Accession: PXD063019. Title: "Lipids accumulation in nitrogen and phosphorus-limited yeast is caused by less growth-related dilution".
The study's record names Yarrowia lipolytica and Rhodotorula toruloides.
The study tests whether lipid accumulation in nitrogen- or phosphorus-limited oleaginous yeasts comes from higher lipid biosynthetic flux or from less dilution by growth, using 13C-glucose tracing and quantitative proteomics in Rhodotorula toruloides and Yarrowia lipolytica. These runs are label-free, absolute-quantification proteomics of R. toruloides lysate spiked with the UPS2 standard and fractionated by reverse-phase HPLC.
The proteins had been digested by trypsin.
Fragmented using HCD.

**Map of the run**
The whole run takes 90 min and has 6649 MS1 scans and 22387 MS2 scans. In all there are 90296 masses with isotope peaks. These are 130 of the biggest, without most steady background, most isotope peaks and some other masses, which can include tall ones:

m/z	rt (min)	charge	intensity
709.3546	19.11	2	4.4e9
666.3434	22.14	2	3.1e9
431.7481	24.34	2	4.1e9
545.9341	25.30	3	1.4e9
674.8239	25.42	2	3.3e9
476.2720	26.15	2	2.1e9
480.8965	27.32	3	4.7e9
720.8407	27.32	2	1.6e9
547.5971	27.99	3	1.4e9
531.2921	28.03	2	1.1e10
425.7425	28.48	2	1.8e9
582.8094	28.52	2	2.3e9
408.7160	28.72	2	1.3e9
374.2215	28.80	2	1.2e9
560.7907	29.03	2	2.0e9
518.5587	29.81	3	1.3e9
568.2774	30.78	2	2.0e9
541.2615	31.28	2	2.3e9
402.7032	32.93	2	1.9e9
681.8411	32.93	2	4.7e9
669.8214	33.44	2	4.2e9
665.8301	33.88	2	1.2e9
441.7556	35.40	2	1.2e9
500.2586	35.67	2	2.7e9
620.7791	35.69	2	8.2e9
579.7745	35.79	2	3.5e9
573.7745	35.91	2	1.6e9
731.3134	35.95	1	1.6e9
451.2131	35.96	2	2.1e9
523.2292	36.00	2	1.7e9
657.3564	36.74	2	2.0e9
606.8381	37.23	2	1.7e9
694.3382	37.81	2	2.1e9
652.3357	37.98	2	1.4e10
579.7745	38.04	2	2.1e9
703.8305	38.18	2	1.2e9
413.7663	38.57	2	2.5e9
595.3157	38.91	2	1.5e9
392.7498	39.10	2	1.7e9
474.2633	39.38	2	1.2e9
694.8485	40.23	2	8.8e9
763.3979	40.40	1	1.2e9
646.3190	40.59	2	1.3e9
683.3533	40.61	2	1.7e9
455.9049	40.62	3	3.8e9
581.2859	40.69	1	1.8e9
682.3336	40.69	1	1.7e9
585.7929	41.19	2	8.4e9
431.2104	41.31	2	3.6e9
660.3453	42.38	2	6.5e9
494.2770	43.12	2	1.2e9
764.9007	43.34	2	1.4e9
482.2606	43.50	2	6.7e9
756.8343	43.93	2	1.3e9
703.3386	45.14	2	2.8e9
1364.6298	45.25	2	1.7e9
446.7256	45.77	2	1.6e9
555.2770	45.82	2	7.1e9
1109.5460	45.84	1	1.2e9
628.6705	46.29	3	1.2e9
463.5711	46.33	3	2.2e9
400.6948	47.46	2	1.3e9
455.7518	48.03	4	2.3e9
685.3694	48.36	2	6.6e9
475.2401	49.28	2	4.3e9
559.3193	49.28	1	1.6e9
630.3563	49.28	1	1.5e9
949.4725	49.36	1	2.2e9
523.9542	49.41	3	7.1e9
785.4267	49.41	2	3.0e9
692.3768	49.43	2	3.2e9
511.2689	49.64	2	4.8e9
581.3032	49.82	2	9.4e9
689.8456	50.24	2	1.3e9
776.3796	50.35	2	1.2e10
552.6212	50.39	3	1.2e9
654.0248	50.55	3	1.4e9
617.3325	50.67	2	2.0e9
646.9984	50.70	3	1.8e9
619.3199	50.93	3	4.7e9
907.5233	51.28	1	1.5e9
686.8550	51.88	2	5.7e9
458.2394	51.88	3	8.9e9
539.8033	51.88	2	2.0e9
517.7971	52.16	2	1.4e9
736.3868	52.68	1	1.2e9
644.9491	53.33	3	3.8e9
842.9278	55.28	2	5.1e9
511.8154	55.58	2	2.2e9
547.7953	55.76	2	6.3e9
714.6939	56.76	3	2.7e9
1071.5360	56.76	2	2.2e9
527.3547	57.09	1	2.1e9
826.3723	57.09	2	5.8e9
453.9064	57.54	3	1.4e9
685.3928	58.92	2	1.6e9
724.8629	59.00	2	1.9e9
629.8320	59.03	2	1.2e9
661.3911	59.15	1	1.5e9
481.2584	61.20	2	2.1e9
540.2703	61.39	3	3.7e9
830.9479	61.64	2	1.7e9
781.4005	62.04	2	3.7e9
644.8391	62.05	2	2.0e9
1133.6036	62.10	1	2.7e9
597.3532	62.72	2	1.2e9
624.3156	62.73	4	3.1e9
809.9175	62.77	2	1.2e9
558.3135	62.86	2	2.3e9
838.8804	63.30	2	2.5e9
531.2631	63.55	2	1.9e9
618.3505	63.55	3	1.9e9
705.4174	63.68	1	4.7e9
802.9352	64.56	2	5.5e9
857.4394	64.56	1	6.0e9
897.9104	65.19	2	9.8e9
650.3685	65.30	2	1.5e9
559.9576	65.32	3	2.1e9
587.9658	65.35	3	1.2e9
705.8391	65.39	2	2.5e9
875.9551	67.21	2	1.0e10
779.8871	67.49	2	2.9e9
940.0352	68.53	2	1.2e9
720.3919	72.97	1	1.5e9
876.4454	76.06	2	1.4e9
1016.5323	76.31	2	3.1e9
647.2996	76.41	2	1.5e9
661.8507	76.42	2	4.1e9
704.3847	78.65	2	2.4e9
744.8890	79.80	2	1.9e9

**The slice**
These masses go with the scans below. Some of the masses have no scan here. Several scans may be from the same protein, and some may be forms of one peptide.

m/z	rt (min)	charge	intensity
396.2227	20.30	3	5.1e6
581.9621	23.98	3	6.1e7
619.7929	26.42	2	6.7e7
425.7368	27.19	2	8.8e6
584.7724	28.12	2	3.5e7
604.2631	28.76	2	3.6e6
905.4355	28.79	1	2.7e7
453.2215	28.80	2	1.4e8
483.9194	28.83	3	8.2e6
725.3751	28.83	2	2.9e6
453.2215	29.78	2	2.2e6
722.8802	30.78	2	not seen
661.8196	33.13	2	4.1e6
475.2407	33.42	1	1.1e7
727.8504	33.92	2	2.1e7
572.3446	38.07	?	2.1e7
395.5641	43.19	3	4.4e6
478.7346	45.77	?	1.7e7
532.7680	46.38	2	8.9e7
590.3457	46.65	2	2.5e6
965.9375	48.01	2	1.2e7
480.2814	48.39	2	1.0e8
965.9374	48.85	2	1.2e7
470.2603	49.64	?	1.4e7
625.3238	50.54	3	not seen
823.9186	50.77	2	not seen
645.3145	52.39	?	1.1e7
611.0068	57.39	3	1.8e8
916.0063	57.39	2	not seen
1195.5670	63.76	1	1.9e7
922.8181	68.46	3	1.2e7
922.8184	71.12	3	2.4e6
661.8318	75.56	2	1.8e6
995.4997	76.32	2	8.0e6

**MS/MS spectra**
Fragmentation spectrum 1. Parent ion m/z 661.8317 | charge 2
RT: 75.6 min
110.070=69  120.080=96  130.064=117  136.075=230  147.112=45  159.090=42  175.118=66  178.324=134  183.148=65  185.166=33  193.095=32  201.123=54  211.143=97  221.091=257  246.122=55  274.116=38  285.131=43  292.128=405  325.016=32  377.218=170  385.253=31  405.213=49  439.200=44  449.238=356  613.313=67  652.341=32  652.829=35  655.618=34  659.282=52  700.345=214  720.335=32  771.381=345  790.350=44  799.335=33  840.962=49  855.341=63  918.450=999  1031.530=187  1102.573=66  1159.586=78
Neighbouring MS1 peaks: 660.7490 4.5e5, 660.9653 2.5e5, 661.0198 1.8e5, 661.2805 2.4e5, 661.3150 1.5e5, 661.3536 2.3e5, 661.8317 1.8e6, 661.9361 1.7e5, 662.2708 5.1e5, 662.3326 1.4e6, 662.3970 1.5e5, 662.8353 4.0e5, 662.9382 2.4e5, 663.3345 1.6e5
Plausible peptides:
  YGAIFASC(nem)PLR (almost certain)
Fragment ions: 918.45 y7 | 292.13 b3 | 771.38 y6 | 221.09 b2 | 136.08 immonium Y | 700.35 y5 | 1031.53 y8 | 377.22 a4 | 211.14 internal PL | 120.08 immonium F | 1159.59 y10 | 613.31 y4 | 175.12 y1 | 1102.57 y9 | 183.15 internal PL-CO | 405.21 b4 | 439.20 internal C(nem)PL | 274.12 b3-H2O | 652.83 precursor-H2O++ | 193.10 a2 | 385.25 y3

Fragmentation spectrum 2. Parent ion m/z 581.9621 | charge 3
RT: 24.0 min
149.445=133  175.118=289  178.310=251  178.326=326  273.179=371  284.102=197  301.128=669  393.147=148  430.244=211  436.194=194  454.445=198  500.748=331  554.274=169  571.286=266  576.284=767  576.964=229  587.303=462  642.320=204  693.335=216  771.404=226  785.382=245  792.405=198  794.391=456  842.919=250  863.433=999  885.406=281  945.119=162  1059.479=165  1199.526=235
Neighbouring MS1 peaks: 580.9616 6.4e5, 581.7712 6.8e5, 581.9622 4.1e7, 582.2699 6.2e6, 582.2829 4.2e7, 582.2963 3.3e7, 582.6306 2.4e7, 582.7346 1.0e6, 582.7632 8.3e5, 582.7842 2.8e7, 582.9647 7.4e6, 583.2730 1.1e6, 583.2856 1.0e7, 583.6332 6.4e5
Plausible peptides:
  RAVEDANEAQDTLRR (highly likely)
Fragment ions: 576.28 precursor-NH3+++ | 587.30 y10++ | 794.39 y14++ | 273.18 y4++ | 175.12 y1 | 885.41 b8 | 571.29 b5 | 785.38 b14++ | 1199.53 b11 | 771.40 y6-NH3 | 430.24 y7++ | 642.32 b6

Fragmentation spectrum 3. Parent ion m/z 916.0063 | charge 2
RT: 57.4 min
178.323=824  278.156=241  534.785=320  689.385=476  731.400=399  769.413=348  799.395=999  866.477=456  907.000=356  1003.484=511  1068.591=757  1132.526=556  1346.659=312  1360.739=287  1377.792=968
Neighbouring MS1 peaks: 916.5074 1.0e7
Plausible peptides:
  VPEGAPLVHSLPATSSLR (about even)
Fragment ions: 1377.79 y13 | 1068.59 y10 | 689.39 y13++ | 866.48 y17++ | 731.40 y7 | 907.00 precursor-H2O++ | 534.79 y10++ | 1360.74 y13-NH3

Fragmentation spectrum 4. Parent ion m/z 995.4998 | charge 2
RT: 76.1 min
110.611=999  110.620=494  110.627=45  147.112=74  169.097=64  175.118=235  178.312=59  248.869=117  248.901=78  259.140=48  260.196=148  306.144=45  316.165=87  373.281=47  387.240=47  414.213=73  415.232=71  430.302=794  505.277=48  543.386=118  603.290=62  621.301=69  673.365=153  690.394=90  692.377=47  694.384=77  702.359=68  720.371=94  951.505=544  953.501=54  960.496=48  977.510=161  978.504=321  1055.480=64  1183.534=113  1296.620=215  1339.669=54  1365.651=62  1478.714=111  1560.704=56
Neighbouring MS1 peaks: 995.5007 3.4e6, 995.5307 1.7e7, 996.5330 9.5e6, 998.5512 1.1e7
Plausible peptides: unassigned

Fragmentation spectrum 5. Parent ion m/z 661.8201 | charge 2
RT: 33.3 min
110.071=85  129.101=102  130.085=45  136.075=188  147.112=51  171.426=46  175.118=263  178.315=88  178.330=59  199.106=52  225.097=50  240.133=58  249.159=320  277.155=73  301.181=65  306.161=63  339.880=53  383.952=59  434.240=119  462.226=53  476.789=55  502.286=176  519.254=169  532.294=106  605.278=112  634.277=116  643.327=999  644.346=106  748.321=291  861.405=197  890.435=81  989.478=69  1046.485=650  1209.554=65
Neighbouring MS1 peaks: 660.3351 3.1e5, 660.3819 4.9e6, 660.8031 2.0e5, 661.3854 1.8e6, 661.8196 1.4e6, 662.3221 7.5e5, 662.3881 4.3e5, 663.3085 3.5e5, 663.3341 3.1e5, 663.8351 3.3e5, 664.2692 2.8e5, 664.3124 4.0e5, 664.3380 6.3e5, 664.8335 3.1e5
Plausible peptides: no confident match

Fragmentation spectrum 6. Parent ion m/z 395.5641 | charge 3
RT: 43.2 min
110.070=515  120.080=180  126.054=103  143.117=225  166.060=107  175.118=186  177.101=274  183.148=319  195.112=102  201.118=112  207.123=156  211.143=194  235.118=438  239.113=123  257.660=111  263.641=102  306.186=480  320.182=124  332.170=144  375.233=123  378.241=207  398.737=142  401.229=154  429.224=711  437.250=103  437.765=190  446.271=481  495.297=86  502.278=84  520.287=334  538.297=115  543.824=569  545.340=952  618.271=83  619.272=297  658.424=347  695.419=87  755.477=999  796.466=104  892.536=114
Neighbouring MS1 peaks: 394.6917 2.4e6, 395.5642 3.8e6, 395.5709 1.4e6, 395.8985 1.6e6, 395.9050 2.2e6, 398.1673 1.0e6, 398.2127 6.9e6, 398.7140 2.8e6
Plausible peptides:
  GFIATGAHIVAK (about even)
Fragment ions: 110.07 immonium H | 177.10 a2 | 120.08 immonium F | 398.74 y8++ | 796.47 y8 | 695.42 y7

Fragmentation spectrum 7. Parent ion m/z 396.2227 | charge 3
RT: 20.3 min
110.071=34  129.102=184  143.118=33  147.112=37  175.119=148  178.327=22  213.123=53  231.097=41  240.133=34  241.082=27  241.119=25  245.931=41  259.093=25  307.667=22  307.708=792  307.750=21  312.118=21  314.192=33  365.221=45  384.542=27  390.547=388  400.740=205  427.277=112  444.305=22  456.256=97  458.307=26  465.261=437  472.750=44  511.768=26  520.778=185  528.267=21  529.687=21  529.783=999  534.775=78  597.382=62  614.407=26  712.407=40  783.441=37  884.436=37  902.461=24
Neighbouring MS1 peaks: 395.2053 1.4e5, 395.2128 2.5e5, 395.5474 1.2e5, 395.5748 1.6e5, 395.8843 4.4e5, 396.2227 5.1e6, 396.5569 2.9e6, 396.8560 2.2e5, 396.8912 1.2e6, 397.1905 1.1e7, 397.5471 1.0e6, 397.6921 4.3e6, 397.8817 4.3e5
Plausible peptides:
  KEEADGIIRR (almost certain)
Fragment ions: 529.78 y9++ | 307.71 y5++ | 465.26 y8++ | 390.55 precursor-NH3+++ | 400.74 y7++ | 520.78 y9-H2O++ | 175.12 y1 | 427.28 y3-NH3 | 456.26 y8-H2O++ | 597.38 y5-NH3 | 365.22 y6++ | 231.10 internal EE-CO | 712.41 y6-NH3 | 783.44 y7-NH3 | 240.13 b2-H2O | 314.19 y2-NH3 | 241.08 internal EE-H2O | 614.41 y5 | 241.12 b2-NH3 | 259.09 internal EE | 444.31 y3

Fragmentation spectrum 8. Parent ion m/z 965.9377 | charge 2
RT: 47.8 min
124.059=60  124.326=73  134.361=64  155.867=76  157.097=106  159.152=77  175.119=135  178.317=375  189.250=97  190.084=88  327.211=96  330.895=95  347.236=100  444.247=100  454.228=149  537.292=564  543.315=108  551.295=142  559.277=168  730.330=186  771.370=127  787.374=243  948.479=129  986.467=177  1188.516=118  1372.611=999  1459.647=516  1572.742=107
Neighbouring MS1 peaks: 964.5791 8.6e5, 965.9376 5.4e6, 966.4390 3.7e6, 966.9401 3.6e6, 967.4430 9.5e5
Plausible peptides:
  SPSSLSPSSDSQC(nem)PEGLK (highly likely)
Fragment ions: 1372.61 y12 | 1459.65 y13 | 730.33 y13++ | 986.47 y8 | 559.28 b6 | 454.23 b5-H2O | 771.37 y6 | 1188.52 y10 | 543.32 y5 | 1572.74 y14 | 157.10 a2

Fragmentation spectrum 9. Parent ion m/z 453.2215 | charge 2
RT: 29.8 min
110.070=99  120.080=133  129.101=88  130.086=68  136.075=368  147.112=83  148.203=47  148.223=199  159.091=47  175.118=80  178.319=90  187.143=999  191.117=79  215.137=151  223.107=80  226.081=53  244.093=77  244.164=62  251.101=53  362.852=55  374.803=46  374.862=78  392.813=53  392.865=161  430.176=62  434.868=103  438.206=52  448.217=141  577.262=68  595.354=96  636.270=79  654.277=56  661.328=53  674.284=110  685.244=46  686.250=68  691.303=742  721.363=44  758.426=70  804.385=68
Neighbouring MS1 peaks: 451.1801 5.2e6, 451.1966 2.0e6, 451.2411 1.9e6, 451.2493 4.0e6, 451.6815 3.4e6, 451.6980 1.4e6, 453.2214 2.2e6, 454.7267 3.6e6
Plausible peptides:
  TINEWDK (almost certain)
Fragment ions: 187.14 a2 | 691.30 y5 | 215.14 b2 | 448.22 y3 | 674.28 y5-NH3 | 129.10 y1-H2O | 147.11 y1 | 244.09 internal NE | 577.26 y4 | 130.09 y1-NH3 | 804.39 y6 | 226.08 internal NE-H2O | 159.09 immonium W

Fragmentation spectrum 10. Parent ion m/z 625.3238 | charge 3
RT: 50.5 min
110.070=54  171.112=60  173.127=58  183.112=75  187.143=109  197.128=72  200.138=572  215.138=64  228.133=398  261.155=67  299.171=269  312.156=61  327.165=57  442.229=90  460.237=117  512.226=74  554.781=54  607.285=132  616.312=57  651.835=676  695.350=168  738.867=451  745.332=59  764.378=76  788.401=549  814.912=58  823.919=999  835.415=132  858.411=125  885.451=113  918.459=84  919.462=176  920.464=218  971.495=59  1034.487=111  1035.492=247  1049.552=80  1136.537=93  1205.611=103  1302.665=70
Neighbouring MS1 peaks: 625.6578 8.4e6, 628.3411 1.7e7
Plausible peptides:
  NLAVSSPPHILSEMHNK (almost certain)
Fragment ions: 823.92 y15++ | 651.84 y11++ | 200.14 a2 | 788.40 y14++ | 228.13 b2 | 299.17 b3 | 695.35 y12++ | 858.41 y7 | 885.45 b9-H2O | 1205.61 y10 | 512.23 y4-NH3 | 1302.67 y11 | 261.16 y2 | 171.11 internal AV | 745.33 y6 | 971.50 y8 | 814.91 y15-H2O++ | 110.07 immonium H | 554.78 y9++

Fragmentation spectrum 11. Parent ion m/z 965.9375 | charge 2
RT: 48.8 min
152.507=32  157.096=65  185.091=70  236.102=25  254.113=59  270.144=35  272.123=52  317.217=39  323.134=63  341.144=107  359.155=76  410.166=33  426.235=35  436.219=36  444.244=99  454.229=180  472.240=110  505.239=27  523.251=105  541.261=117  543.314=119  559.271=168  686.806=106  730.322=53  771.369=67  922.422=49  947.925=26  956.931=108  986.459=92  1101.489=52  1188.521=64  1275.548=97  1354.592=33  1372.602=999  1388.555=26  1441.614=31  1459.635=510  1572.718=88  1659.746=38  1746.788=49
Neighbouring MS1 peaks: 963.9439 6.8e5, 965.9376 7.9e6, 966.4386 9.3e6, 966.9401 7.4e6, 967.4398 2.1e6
Same precursor as scan 8. Shared peaks include scan 8's y5, y6, y8, y10, y12, y13, y13++ and y14.
Plausible peptides:
  SPSSLSPSSDSQC(nem)PEGLK (almost certain)
Fragment ions: 1372.60 y12 | 1459.64 y13 | 454.23 b5-H2O | 559.27 b6 | 543.31 y5 | 541.26 b6-H2O | 472.24 b5 | 956.93 precursor-H2O++ | 341.14 b4-H2O | 686.81 y12++ | 444.24 a5 | 1275.55 y11 | 986.46 y8 | 1572.72 y14 | 359.16 b4 | 185.09 b2 | 771.37 y6 | 157.10 a2 | 1188.52 y10 | 254.11 b3-H2O | 730.32 y13++ | 272.12 b3 | 1101.49 y9 | 922.42 y17++ | 1746.79 y16 | 317.22 y3 | 1659.75 y15 | 1354.59 y12-H2O | 1441.61 y13-H2O | 1388.56 b13

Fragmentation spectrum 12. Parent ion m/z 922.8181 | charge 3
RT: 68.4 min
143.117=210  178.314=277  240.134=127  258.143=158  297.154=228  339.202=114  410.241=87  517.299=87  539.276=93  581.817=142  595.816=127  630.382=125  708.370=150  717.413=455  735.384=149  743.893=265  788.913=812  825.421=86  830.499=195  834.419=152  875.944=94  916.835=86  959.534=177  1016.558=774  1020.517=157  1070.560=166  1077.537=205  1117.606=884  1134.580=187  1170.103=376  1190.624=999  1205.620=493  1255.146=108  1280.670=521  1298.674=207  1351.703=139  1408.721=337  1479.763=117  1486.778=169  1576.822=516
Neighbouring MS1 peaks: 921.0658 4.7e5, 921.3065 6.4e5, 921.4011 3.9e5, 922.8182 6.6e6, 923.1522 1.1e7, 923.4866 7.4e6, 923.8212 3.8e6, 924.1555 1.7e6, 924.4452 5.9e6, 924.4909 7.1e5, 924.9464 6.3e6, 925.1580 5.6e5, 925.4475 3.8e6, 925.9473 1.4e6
Plausible peptides:
  GISVAAQNAHQLPAGAYTGEISLEQLK (almost certain)
Fragment ions: 1190.62 b12 | 1117.61 y10 | 788.91 y15++ | 1016.56 y9 | 1280.67 y11 | 1576.82 y15 | 1205.62 y23++ | 717.41 y6 | 1170.10 y22++ | 1408.72 y13 | 743.89 b16++ | 297.15 internal PAGA | 143.12 a2 | 1298.67 y25++ | 1077.54 b11 | 830.50 y7 | 1134.58 y21++ | 959.53 y8 | 1486.78 b16 | 1070.56 y20++ | 258.14 b3 | 708.37 b15++ | 735.38 b16-NH3++ | 1351.70 y12 | 595.82 b12++ | 240.13 b3-H2O | 630.38 y5 | 1479.76 y14 | 339.20 b4-H2O | 1255.15 y24++ | 875.94 b18++ | 539.28 b11++ | 410.24 b5-H2O | 517.30 y4 | 825.42 b17++

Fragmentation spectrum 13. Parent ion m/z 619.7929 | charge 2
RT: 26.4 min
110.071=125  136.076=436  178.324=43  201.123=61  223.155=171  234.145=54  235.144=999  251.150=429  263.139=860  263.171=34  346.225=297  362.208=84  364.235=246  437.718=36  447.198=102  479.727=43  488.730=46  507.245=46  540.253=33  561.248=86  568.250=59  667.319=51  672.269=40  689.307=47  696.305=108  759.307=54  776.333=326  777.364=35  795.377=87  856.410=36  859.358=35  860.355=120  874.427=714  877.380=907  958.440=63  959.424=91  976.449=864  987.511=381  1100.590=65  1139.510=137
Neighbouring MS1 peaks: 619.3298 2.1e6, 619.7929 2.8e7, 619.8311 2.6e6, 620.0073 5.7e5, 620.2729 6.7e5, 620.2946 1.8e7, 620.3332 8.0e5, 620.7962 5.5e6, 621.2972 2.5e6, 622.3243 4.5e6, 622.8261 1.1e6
Plausible peptides:
  VYVTSQNHQY (almost certain)
Fragment ions: 235.14 a2 | 877.38 y7 | 976.45 y8 | 263.14 b2 | 136.08 immonium Y | 776.33 y6 | 1139.51 y9 | 110.07 immonium H | 860.36 y7-NH3 | 447.20 y3 | 959.42 y8-NH3 | 561.25 y4 | 362.21 b3 | 958.44 y8-H2O | 201.12 internal VT | 759.31 y6-NH3 | 689.31 y5 | 488.73 y8++ | 479.73 y8-H2O++ | 672.27 y5-NH3

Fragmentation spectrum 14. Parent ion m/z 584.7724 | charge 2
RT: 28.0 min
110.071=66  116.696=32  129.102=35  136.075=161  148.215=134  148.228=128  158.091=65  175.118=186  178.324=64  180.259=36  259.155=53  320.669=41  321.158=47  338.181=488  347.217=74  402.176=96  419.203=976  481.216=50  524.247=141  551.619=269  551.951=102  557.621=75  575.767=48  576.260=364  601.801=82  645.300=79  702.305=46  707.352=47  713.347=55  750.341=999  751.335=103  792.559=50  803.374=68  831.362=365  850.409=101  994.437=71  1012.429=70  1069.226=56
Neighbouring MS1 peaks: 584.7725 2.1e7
Plausible peptides:
  RFDPEGEYR (almost certain)
Fragment ions: 750.34 y6 | 419.20 b3 | 338.18 y2 | 831.36 b7 | 576.26 precursor-NH3++ | 175.12 y1 | 136.08 immonium Y | 524.25 y4 | 402.18 b3-NH3 | 645.30 b5 | 994.44 b8 | 1012.43 y8 | 158.09 y1-NH3 | 575.77 precursor-H2O++ | 321.16 y2-NH3

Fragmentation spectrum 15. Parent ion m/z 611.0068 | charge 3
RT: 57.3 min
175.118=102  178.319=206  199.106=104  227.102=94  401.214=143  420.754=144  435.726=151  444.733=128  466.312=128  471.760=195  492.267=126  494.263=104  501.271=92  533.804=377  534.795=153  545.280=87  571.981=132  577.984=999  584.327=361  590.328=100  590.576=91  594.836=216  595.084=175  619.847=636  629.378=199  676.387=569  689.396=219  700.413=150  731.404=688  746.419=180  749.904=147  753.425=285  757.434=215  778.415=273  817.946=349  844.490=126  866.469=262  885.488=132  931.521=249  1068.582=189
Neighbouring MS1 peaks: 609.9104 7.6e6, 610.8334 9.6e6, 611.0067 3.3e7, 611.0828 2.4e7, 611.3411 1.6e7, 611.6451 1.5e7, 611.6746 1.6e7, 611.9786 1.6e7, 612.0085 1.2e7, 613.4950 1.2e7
Plausible peptides:
  VPEGAPLVHSLPATSSLR (almost certain)
Fragment ions: 577.98 y17+++ | 731.40 y7 | 584.33 y11++ | 817.95 y16++ | 753.43 y15++ | 866.47 y17++ | 931.52 y9 | 689.40 y13++ | 1068.58 y10 | 534.80 y10++ | 844.49 y8 | 494.26 b10++ | 175.12 y1 | 590.33 b12-H2O++
Likely co-fragmented peptide: RPVIYAGQGM(ox)LATPEGPELLRR [z=4] - 466.31 b4 | 629.38 b5 | 700.41 b6 | 757.43 b7 | 885.49 b8

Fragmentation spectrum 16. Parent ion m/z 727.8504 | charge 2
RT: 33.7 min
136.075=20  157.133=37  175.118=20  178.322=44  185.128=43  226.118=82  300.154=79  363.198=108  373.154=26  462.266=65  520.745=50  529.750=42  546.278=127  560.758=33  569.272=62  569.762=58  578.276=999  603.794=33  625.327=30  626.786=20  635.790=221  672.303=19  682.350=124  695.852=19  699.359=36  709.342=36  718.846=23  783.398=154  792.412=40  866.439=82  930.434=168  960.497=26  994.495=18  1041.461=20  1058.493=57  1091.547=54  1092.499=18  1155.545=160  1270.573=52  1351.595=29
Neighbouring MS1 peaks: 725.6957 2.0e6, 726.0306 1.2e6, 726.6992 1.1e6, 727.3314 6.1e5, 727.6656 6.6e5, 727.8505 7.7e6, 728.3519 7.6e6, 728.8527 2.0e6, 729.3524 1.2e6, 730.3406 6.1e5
Plausible peptides:
  LADPQM(ox)TGYVSTR (almost certain)
Fragment ions: 578.28 y10++ | 635.79 y11++ | 930.43 y8 | 1155.55 y10 | 783.40 y7 | 546.28 y10-CH4SO++ | 682.35 y6 | 363.20 y3 | 226.12 internal PQ | 866.44 y8-CH4SO | 300.15 b3 | 462.27 y4 | 569.27 y10-H2O++ | 569.76 y10-NH3++ | 1058.49 y9 | 1091.55 y10-CH4SO | 1270.57 y11 | 520.75 y9-H2O++ | 185.13 b2 | 529.75 y9++ | 157.13 a2 | 603.79 y11-CH4SO++ | 625.33 y5 | 373.15 internal PQM(ox) | 718.85 precursor-H2O++ | 626.79 y11-H2O++ | 136.08 immonium Y | 1041.46 y9-NH3 | 175.12 y1 | 672.30 b6 | 695.85 precursor-CH4SO++ | 1092.50 b10 | 994.50 y9-CH4SO

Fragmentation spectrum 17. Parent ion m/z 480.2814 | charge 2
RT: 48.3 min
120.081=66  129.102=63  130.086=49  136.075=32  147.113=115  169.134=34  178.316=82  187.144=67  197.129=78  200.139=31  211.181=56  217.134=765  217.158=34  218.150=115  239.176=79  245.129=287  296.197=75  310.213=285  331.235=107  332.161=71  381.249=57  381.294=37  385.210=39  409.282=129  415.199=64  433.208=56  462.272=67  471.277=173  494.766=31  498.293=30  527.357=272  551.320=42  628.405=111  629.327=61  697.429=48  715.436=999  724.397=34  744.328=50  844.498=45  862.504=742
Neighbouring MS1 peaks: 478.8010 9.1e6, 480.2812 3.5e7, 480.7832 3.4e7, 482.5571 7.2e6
Plausible peptides:
  PFSTPVLAK (almost certain)
Fragment ions: 715.44 y7 | 217.13 a2 | 862.50 y8 | 245.13 b2 | 310.21 internal PVL | 527.36 y5 | 471.28 precursor-H2O++ | 218.15 y2 | 147.11 y1 | 628.41 y6 | 331.24 y3 | 197.13 internal PV | 332.16 b3 | 120.08 immonium F | 415.20 b4-H2O | 129.10 y1-H2O | 629.33 b6 | 381.25 internal PVLA | 433.21 b4 | 130.09 y1-NH3 | 697.43 y7-H2O | 844.50 y8-H2O | 385.21 internal STPV | 169.13 internal PV-CO | 724.40 b7-H2O | 200.14 y2-H2O

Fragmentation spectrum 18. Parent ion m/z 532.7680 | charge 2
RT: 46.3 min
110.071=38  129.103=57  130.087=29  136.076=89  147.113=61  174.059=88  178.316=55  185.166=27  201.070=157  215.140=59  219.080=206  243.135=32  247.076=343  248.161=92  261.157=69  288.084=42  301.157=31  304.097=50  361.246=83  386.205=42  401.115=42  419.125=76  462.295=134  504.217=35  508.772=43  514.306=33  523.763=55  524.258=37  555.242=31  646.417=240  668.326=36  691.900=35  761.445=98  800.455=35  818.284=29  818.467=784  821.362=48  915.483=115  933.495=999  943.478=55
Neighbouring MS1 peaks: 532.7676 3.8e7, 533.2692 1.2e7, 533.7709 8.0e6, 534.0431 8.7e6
Plausible peptides:
  MN(deam)GDLATLTK (almost certain)
Fragment ions: 933.50 y9 | 818.47 y8 | 247.08 b2 | 646.42 y6 | 219.08 a2 | 462.30 y4 | 915.48 y9-H2O | 761.45 y7 | 248.16 y2 | 361.25 y3 | 419.13 b4 | 147.11 y1 | 215.14 internal TL | 129.10 y1-H2O | 523.76 precursor-H2O++ | 304.10 b3 | 401.12 b4-H2O | 288.08 internal N(deam)GD | 524.26 precursor-NH3++ | 800.46 y8-H2O | 130.09 y1-NH3

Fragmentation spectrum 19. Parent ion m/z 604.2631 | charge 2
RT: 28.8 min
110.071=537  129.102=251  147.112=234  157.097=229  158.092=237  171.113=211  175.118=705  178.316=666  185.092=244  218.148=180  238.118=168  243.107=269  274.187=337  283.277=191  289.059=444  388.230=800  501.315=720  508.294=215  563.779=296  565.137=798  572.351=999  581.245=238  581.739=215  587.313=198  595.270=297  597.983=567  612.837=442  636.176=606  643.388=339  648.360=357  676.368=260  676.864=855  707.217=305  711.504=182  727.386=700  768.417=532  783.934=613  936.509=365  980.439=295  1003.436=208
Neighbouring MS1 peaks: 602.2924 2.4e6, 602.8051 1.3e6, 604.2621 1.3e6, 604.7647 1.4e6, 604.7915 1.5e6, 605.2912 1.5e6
Plausible peptides:
  HC(triox)M(ox)EAALNVR (highly likely)
Fragment ions: 572.35 y5 | 388.23 y3 | 565.14 b4 | 501.32 y4 | 175.12 y1 | 636.18 b5 | 110.07 immonium H | 289.06 b2 | 643.39 y6 | 274.19 y2 | 707.22 b6 | 158.09 y1-NH3

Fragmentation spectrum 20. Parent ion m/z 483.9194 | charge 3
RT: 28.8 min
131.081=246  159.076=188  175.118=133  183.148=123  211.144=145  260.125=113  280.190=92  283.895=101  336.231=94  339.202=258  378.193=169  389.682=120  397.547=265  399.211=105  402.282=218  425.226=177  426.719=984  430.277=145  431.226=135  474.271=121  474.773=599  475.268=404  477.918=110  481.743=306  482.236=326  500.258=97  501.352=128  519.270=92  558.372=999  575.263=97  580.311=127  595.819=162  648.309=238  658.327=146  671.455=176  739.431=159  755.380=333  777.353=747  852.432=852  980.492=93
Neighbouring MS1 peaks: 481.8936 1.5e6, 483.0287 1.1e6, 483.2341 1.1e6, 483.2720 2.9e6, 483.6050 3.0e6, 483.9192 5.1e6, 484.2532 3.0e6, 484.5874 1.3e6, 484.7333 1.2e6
Plausible peptides:
  SATPLQPPSATHSR (almost certain)
Fragment ions: 426.72 y8++ | 852.43 y8 | 755.38 y7 | 482.24 y9-NH3++ | 481.74 y9-H2O++ | 397.55 y11+++ | 339.20 internal PLQ | 131.08 a2 | 159.08 b2 | 378.19 y7++ | 595.82 y11++ | 658.33 y6 | 211.14 internal PL | 175.12 y1 | 580.31 b6-H2O | 183.15 internal PL-CO | 260.13 b3 | 477.92 precursor-H2O+++ | 399.21 y3 | 500.26 y4 | 980.49 y9
Likely co-fragmented peptide: QRYAEEIGVVRK [z=3] - 402.28 y3 | 501.35 y4 | 519.27 b4 | 558.37 y5 | 648.31 b5 | 671.46 y6 | 777.35 b6

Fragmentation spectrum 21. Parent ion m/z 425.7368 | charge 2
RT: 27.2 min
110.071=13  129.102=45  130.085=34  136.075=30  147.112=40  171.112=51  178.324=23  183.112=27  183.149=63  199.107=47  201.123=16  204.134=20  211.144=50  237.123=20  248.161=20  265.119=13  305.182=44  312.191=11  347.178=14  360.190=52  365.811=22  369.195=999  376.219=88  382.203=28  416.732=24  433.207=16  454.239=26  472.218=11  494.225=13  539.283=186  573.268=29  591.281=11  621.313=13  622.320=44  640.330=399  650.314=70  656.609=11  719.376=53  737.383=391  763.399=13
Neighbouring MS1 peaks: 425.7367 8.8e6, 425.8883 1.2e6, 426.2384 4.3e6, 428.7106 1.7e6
Plausible peptides:
  LPTYAGTK (almost certain)
Fragment ions: 369.20 y7++ | 640.33 y6 | 737.38 y7 | 539.28 y5 | 376.22 y4 | 183.15 a2 | 719.38 y7-H2O | 360.19 y7-H2O++ | 171.11 internal PT-CO | 211.14 b2 | 199.11 internal PT | 129.10 y1-H2O | 305.18 y3 | 622.32 y6-H2O | 147.11 y1 | 130.09 y1-NH3 | 136.08 immonium Y | 416.73 precursor-H2O++ | 237.12 internal TY-CO | 248.16 y2 | 433.21 internal PTYA | 265.12 internal TY | 312.19 b3 | 591.28 internal PTYAGT

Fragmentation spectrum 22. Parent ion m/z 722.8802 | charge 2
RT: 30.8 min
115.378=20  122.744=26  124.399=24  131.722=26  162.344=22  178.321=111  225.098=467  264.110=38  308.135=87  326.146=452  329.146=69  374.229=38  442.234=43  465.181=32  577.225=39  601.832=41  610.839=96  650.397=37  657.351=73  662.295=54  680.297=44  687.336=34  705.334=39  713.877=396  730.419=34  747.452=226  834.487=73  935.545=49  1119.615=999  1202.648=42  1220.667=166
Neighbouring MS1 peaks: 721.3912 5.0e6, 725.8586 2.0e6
Plausible peptides:
  SHTPSTSPPPPLAR (highly likely)
Fragment ions: 1119.62 y11 | 225.10 b2 | 326.15 b3 | 713.88 precursor-H2O++ | 747.45 y7 | 1220.67 y12 | 610.84 y12++ | 308.14 b3-H2O | 834.49 y8 | 935.55 y9 | 680.30 b7-H2O | 1202.65 y12-H2O | 601.83 y12-H2O++ | 374.23 y7++ | 650.40 y6 | 730.42 y7-NH3

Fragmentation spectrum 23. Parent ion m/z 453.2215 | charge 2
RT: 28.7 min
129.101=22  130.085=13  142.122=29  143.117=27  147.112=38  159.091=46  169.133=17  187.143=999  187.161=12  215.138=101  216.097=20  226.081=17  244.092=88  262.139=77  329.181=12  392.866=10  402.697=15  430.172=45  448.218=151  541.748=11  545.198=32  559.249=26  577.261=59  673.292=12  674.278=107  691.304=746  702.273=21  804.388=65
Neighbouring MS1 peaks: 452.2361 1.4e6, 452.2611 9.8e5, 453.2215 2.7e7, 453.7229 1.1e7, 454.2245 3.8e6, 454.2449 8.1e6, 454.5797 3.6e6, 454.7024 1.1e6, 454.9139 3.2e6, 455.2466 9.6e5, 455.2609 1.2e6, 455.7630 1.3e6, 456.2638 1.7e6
Same precursor as scan 9. Recurring here: scan 9's b2, y1, y3, y4, y5 and y6.
Plausible peptides:
  TINEWDK (almost certain)
Fragment ions: 187.14 a2 | 691.30 y5 | 448.22 y3 | 674.28 y5-NH3 | 215.14 b2 | 244.09 internal NE | 262.14 y2 | 804.39 y6 | 577.26 y4 | 159.09 immonium W | 430.17 internal NEW | 147.11 y1 | 545.20 internal NEWD | 559.25 y4-H2O | 129.10 y1-H2O | 216.10 internal NE-CO | 226.08 internal NE-H2O | 402.70 y6++ | 130.09 y1-NH3 | 673.29 y5-H2O | 329.18 b3

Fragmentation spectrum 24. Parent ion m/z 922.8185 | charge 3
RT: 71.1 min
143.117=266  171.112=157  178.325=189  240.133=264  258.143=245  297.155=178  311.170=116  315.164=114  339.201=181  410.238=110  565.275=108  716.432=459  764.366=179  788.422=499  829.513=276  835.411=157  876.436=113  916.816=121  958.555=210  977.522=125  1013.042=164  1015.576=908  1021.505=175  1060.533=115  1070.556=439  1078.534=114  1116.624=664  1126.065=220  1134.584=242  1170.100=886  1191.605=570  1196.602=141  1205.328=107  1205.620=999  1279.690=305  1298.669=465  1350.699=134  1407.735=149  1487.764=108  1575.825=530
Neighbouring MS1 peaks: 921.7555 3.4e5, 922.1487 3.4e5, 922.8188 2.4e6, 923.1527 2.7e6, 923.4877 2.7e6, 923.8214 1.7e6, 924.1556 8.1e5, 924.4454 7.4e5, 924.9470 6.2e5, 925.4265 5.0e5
Plausible peptides:
  GISVAAQNAHQLPAGAYTGEISLQQLK isolated at M+1 (highly likely)
Fragment ions: 1015.58 y9 | 1116.62 y10 | 1575.83 y15 | 788.42 y15++ | 716.43 y6 | 1279.69 y11 | 829.51 y7 | 143.12 a2 | 240.13 b3-H2O | 258.14 b3 | 958.56 y8 | 339.20 b4-H2O | 297.16 internal PAGA | 1013.04 y19++ | 171.11 b2 | 1407.74 y13 | 1196.60 y23-NH3++ | 977.52 y18++ | 916.82 precursor-NH3+++ | 410.24 b5-H2O

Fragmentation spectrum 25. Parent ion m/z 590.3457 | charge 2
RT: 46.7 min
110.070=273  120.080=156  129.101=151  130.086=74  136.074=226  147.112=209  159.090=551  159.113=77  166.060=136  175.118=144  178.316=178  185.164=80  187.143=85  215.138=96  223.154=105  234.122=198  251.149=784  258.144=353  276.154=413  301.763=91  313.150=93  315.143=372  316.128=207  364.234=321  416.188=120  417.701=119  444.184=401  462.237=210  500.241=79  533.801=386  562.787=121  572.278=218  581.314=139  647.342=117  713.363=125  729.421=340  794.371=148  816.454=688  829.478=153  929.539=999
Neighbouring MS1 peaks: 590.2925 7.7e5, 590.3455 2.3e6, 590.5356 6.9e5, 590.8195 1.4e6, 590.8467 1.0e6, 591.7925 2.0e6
Plausible peptides:
  IHLSPSVSLAR (highly likely)
Fragment ions: 929.54 y9 | 251.15 b2 | 816.45 y8 | 533.80 y10++ | 729.42 y7 | 364.23 b3 | 110.07 immonium H | 175.12 y1 | 223.15 a2

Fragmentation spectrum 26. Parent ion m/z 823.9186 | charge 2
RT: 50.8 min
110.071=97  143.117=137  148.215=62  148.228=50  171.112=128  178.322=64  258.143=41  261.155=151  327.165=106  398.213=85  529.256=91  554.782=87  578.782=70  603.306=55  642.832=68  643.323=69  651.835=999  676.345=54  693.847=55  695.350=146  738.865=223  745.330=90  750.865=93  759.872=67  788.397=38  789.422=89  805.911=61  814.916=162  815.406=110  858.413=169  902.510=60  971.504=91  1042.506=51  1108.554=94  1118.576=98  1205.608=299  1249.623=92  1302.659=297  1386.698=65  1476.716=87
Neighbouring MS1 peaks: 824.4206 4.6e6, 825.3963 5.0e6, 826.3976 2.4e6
Relative to scan 10, the neutral mass is about 227.13 Da lighter. Recurring here: that scan's y7, y8, y9++, y10, y11, y11++, y12++ and y14++.
Plausible peptides:
  AVSSPPHILSEMHNK (almost certain)
Fragment ions: 651.84 y11++ | 1205.61 y10 | 1302.66 y11 | 738.87 y13++ | 858.41 y7 | 814.92 precursor-H2O++ | 261.16 y2 | 695.35 y12++ | 143.12 a2 | 171.11 b2 | 815.41 precursor-NH3++ | 327.17 b4-H2O | 1118.58 b11 | 110.07 immonium H | 1108.55 y9 | 750.87 b14++ | 1249.62 b12 | 529.26 y4 | 971.50 y8 | 745.33 y6 | 789.42 b8 | 554.78 y9++ | 1476.72 y13 | 398.21 y3 | 643.32 y11-NH3++ | 642.83 y11-H2O++ | 1386.70 b13 | 902.51 b9 | 603.31 y10++ | 693.85 b13++ | 676.35 b7 | 258.14 b3 | 788.40 y14++

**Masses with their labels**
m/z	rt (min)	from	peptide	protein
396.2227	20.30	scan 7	KEEADGIIRR	Proteophosphoglycan ppg4 (A0A0K3CI75)
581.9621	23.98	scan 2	RAVEDANEAQDTLRR	Proteophosphoglycan ppg4 (A0A0K3CI75)
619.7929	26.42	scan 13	VYVTSQNHQY	Carbamoyl phosphate synthase arginine-specific small chain (A0A0K3C8U1)
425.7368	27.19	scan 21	LPTYAGTK	C-3 sterol dehydrogenase (A0A0K3CH90)
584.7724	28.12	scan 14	RFDPEGEYR	C-3 sterol dehydrogenase (A0A0K3CH90)
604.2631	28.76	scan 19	HC(triox)M(ox)EAALNVR	Carbamoyl phosphate synthase arginine-specific small chain (A0A0K3C8U1)
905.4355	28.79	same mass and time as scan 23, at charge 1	TINEWDK	Carbamoyl phosphate synthase arginine-specific small chain (A0A0K3C8U1)
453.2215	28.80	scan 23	TINEWDK	Carbamoyl phosphate synthase arginine-specific small chain (A0A0K3C8U1)
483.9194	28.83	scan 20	SATPLQPPSATHSR	BY PROTMAP: gi|342319567|gb|EGU11514.1| Signal transducer [Rhodotorula glutinis ATCC 204091] (A0A0K3CF94)
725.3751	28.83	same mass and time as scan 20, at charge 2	SATPLQPPSATHSR	BY PROTMAP: gi|342319567|gb|EGU11514.1| Signal transducer [Rhodotorula glutinis ATCC 204091] (A0A0K3CF94)
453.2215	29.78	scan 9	TINEWDK	Carbamoyl phosphate synthase arginine-specific small chain (A0A0K3C8U1)
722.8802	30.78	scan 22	SHTPSTSPPPPLAR	BY PROTMAP: gi|342319567|gb|EGU11514.1| Signal transducer [Rhodotorula glutinis ATCC 204091] (A0A0K3CF94)
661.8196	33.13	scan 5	unknown	-
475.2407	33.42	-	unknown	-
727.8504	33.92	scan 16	LADPQM(ox)TGYVSTR	Mitogen-activated protein kinase (A0A061BG05)
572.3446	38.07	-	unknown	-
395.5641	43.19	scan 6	GFIATGAHIVAK (uncertain)	RHTO0S14e02718g1_1 (A0A061BBP5), if the peptide is right
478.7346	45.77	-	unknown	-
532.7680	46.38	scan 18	MN(deam)GDLATLTK	Triosephosphate isomerase (A0A2T0A1U1)
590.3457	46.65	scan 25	IHLSPSVSLAR	Peroxisomal ATPase PEX1 (A0A0K3CP52)
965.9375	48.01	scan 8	SPSSLSPSSDSQC(nem)PEGLK	BY PROTMAP: gi|342319567|gb|EGU11514.1| Signal transducer [Rhodotorula glutinis ATCC 204091] (A0A0K3CF94)
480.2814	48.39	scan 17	PFSTPVLAK	Mitogen-activated protein kinase (A0A061BG05)
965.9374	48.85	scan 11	SPSSLSPSSDSQC(nem)PEGLK	BY PROTMAP: gi|342319567|gb|EGU11514.1| Signal transducer [Rhodotorula glutinis ATCC 204091] (A0A0K3CF94)
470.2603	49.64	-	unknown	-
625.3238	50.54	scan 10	NLAVSSPPHILSEMHNK	Proteophosphoglycan ppg4 (A0A0K3CI75)
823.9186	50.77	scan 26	AVSSPPHILSEMHNK	Proteophosphoglycan ppg4 (A0A0K3CI75)
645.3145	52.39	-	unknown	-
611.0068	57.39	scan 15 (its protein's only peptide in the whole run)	VPEGAPLVHSLPATSSLR	BY PROTMAP: gi|472582786|gb|EMS20457.1| DNA-binding protein [Rhodosporidium toruloides NP11] gi|647402043|emb|CDR48350.1| RHTO0S17e01750g1_1 [Rhodosporidium toruloides] (A0A0K3CN33) (rests on one peptide)
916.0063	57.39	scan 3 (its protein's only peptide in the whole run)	VPEGAPLVHSLPATSSLR (uncertain)	BY PROTMAP: gi|472582786|gb|EMS20457.1| DNA-binding protein [Rhodosporidium toruloides NP11] gi|647402043|emb|CDR48350.1| RHTO0S17e01750g1_1 [Rhodosporidium toruloides] (A0A0K3CN33), if the peptide is right (rests on one peptide)
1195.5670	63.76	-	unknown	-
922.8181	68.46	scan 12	GISVAAQNAHQLPAGAYTGEISLEQLK	Triosephosphate isomerase (A0A2T0A1U1) (or a close relative)
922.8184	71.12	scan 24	GISVAAQNAHQLPAGAYTGEISLQQLK isolated at M+1	Triosephosphate isomerase (A0A2T0A1U1)
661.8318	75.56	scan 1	YGAIFASC(nem)PLR	Peroxisomal ATPase PEX1 (A0A0K3CP52)
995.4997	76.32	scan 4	unknown	-

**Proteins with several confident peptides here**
- Scans 1 and 25: 2 peptides of Peroxisomal ATPase PEX1 (FGENESH: predicted gene_9.168, A0A0K3CP52). These scans cover residues 714-724 and 876-886 of its 1056 residues.
- Scans 2, 7, 10 and 26: 4 peptides of Proteophosphoglycan ppg4 (FGENESH: predicted gene_8.38, A0A0K3CI75). These scans cover residues 139-155, 196-210 and 523-532 of its 933 residues.
- Scans 8, 11, 20 and 22: 3 peptides of BY PROTMAP: gi|342319567|gb|EGU11514.1| Signal transducer [Rhodotorula glutinis ATCC 204091] (FGENESH: predicted gene_6.25, A0A0K3CF94). These scans cover residues 433-450, 884-897 and 1033-1046 of its 1758 residues.
- Scans 9, 13, 19 and 23: 3 peptides of Carbamoyl phosphate synthase arginine-specific small chain (FGENESH: predicted gene_3.481, A0A0K3C8U1). These scans cover residues 274-283, 285-291 and 339-348 of its 441 residues.
- Scans 12, 18 and 24: 3 peptides of Triosephosphate isomerase (AAT19DRAFT_9300, A0A2T0A1U1). These scans cover residues 13-22 and 58-84 of its 259 residues. 1 of the peptides could also come from a close relative.
- Scans 14 and 21: 2 peptides of C-3 sterol dehydrogenase (FGENESH: predicted gene_4.198, A0A0K3CH90). These scans cover residues 64-72 and 166-173 of its 757 residues.
- Scans 16 and 17: 2 peptides of Mitogen-activated protein kinase (AAT19DRAFT_10580, A0A061BG05). These scans cover residues 54-62 and 165-177 of its 357 residues.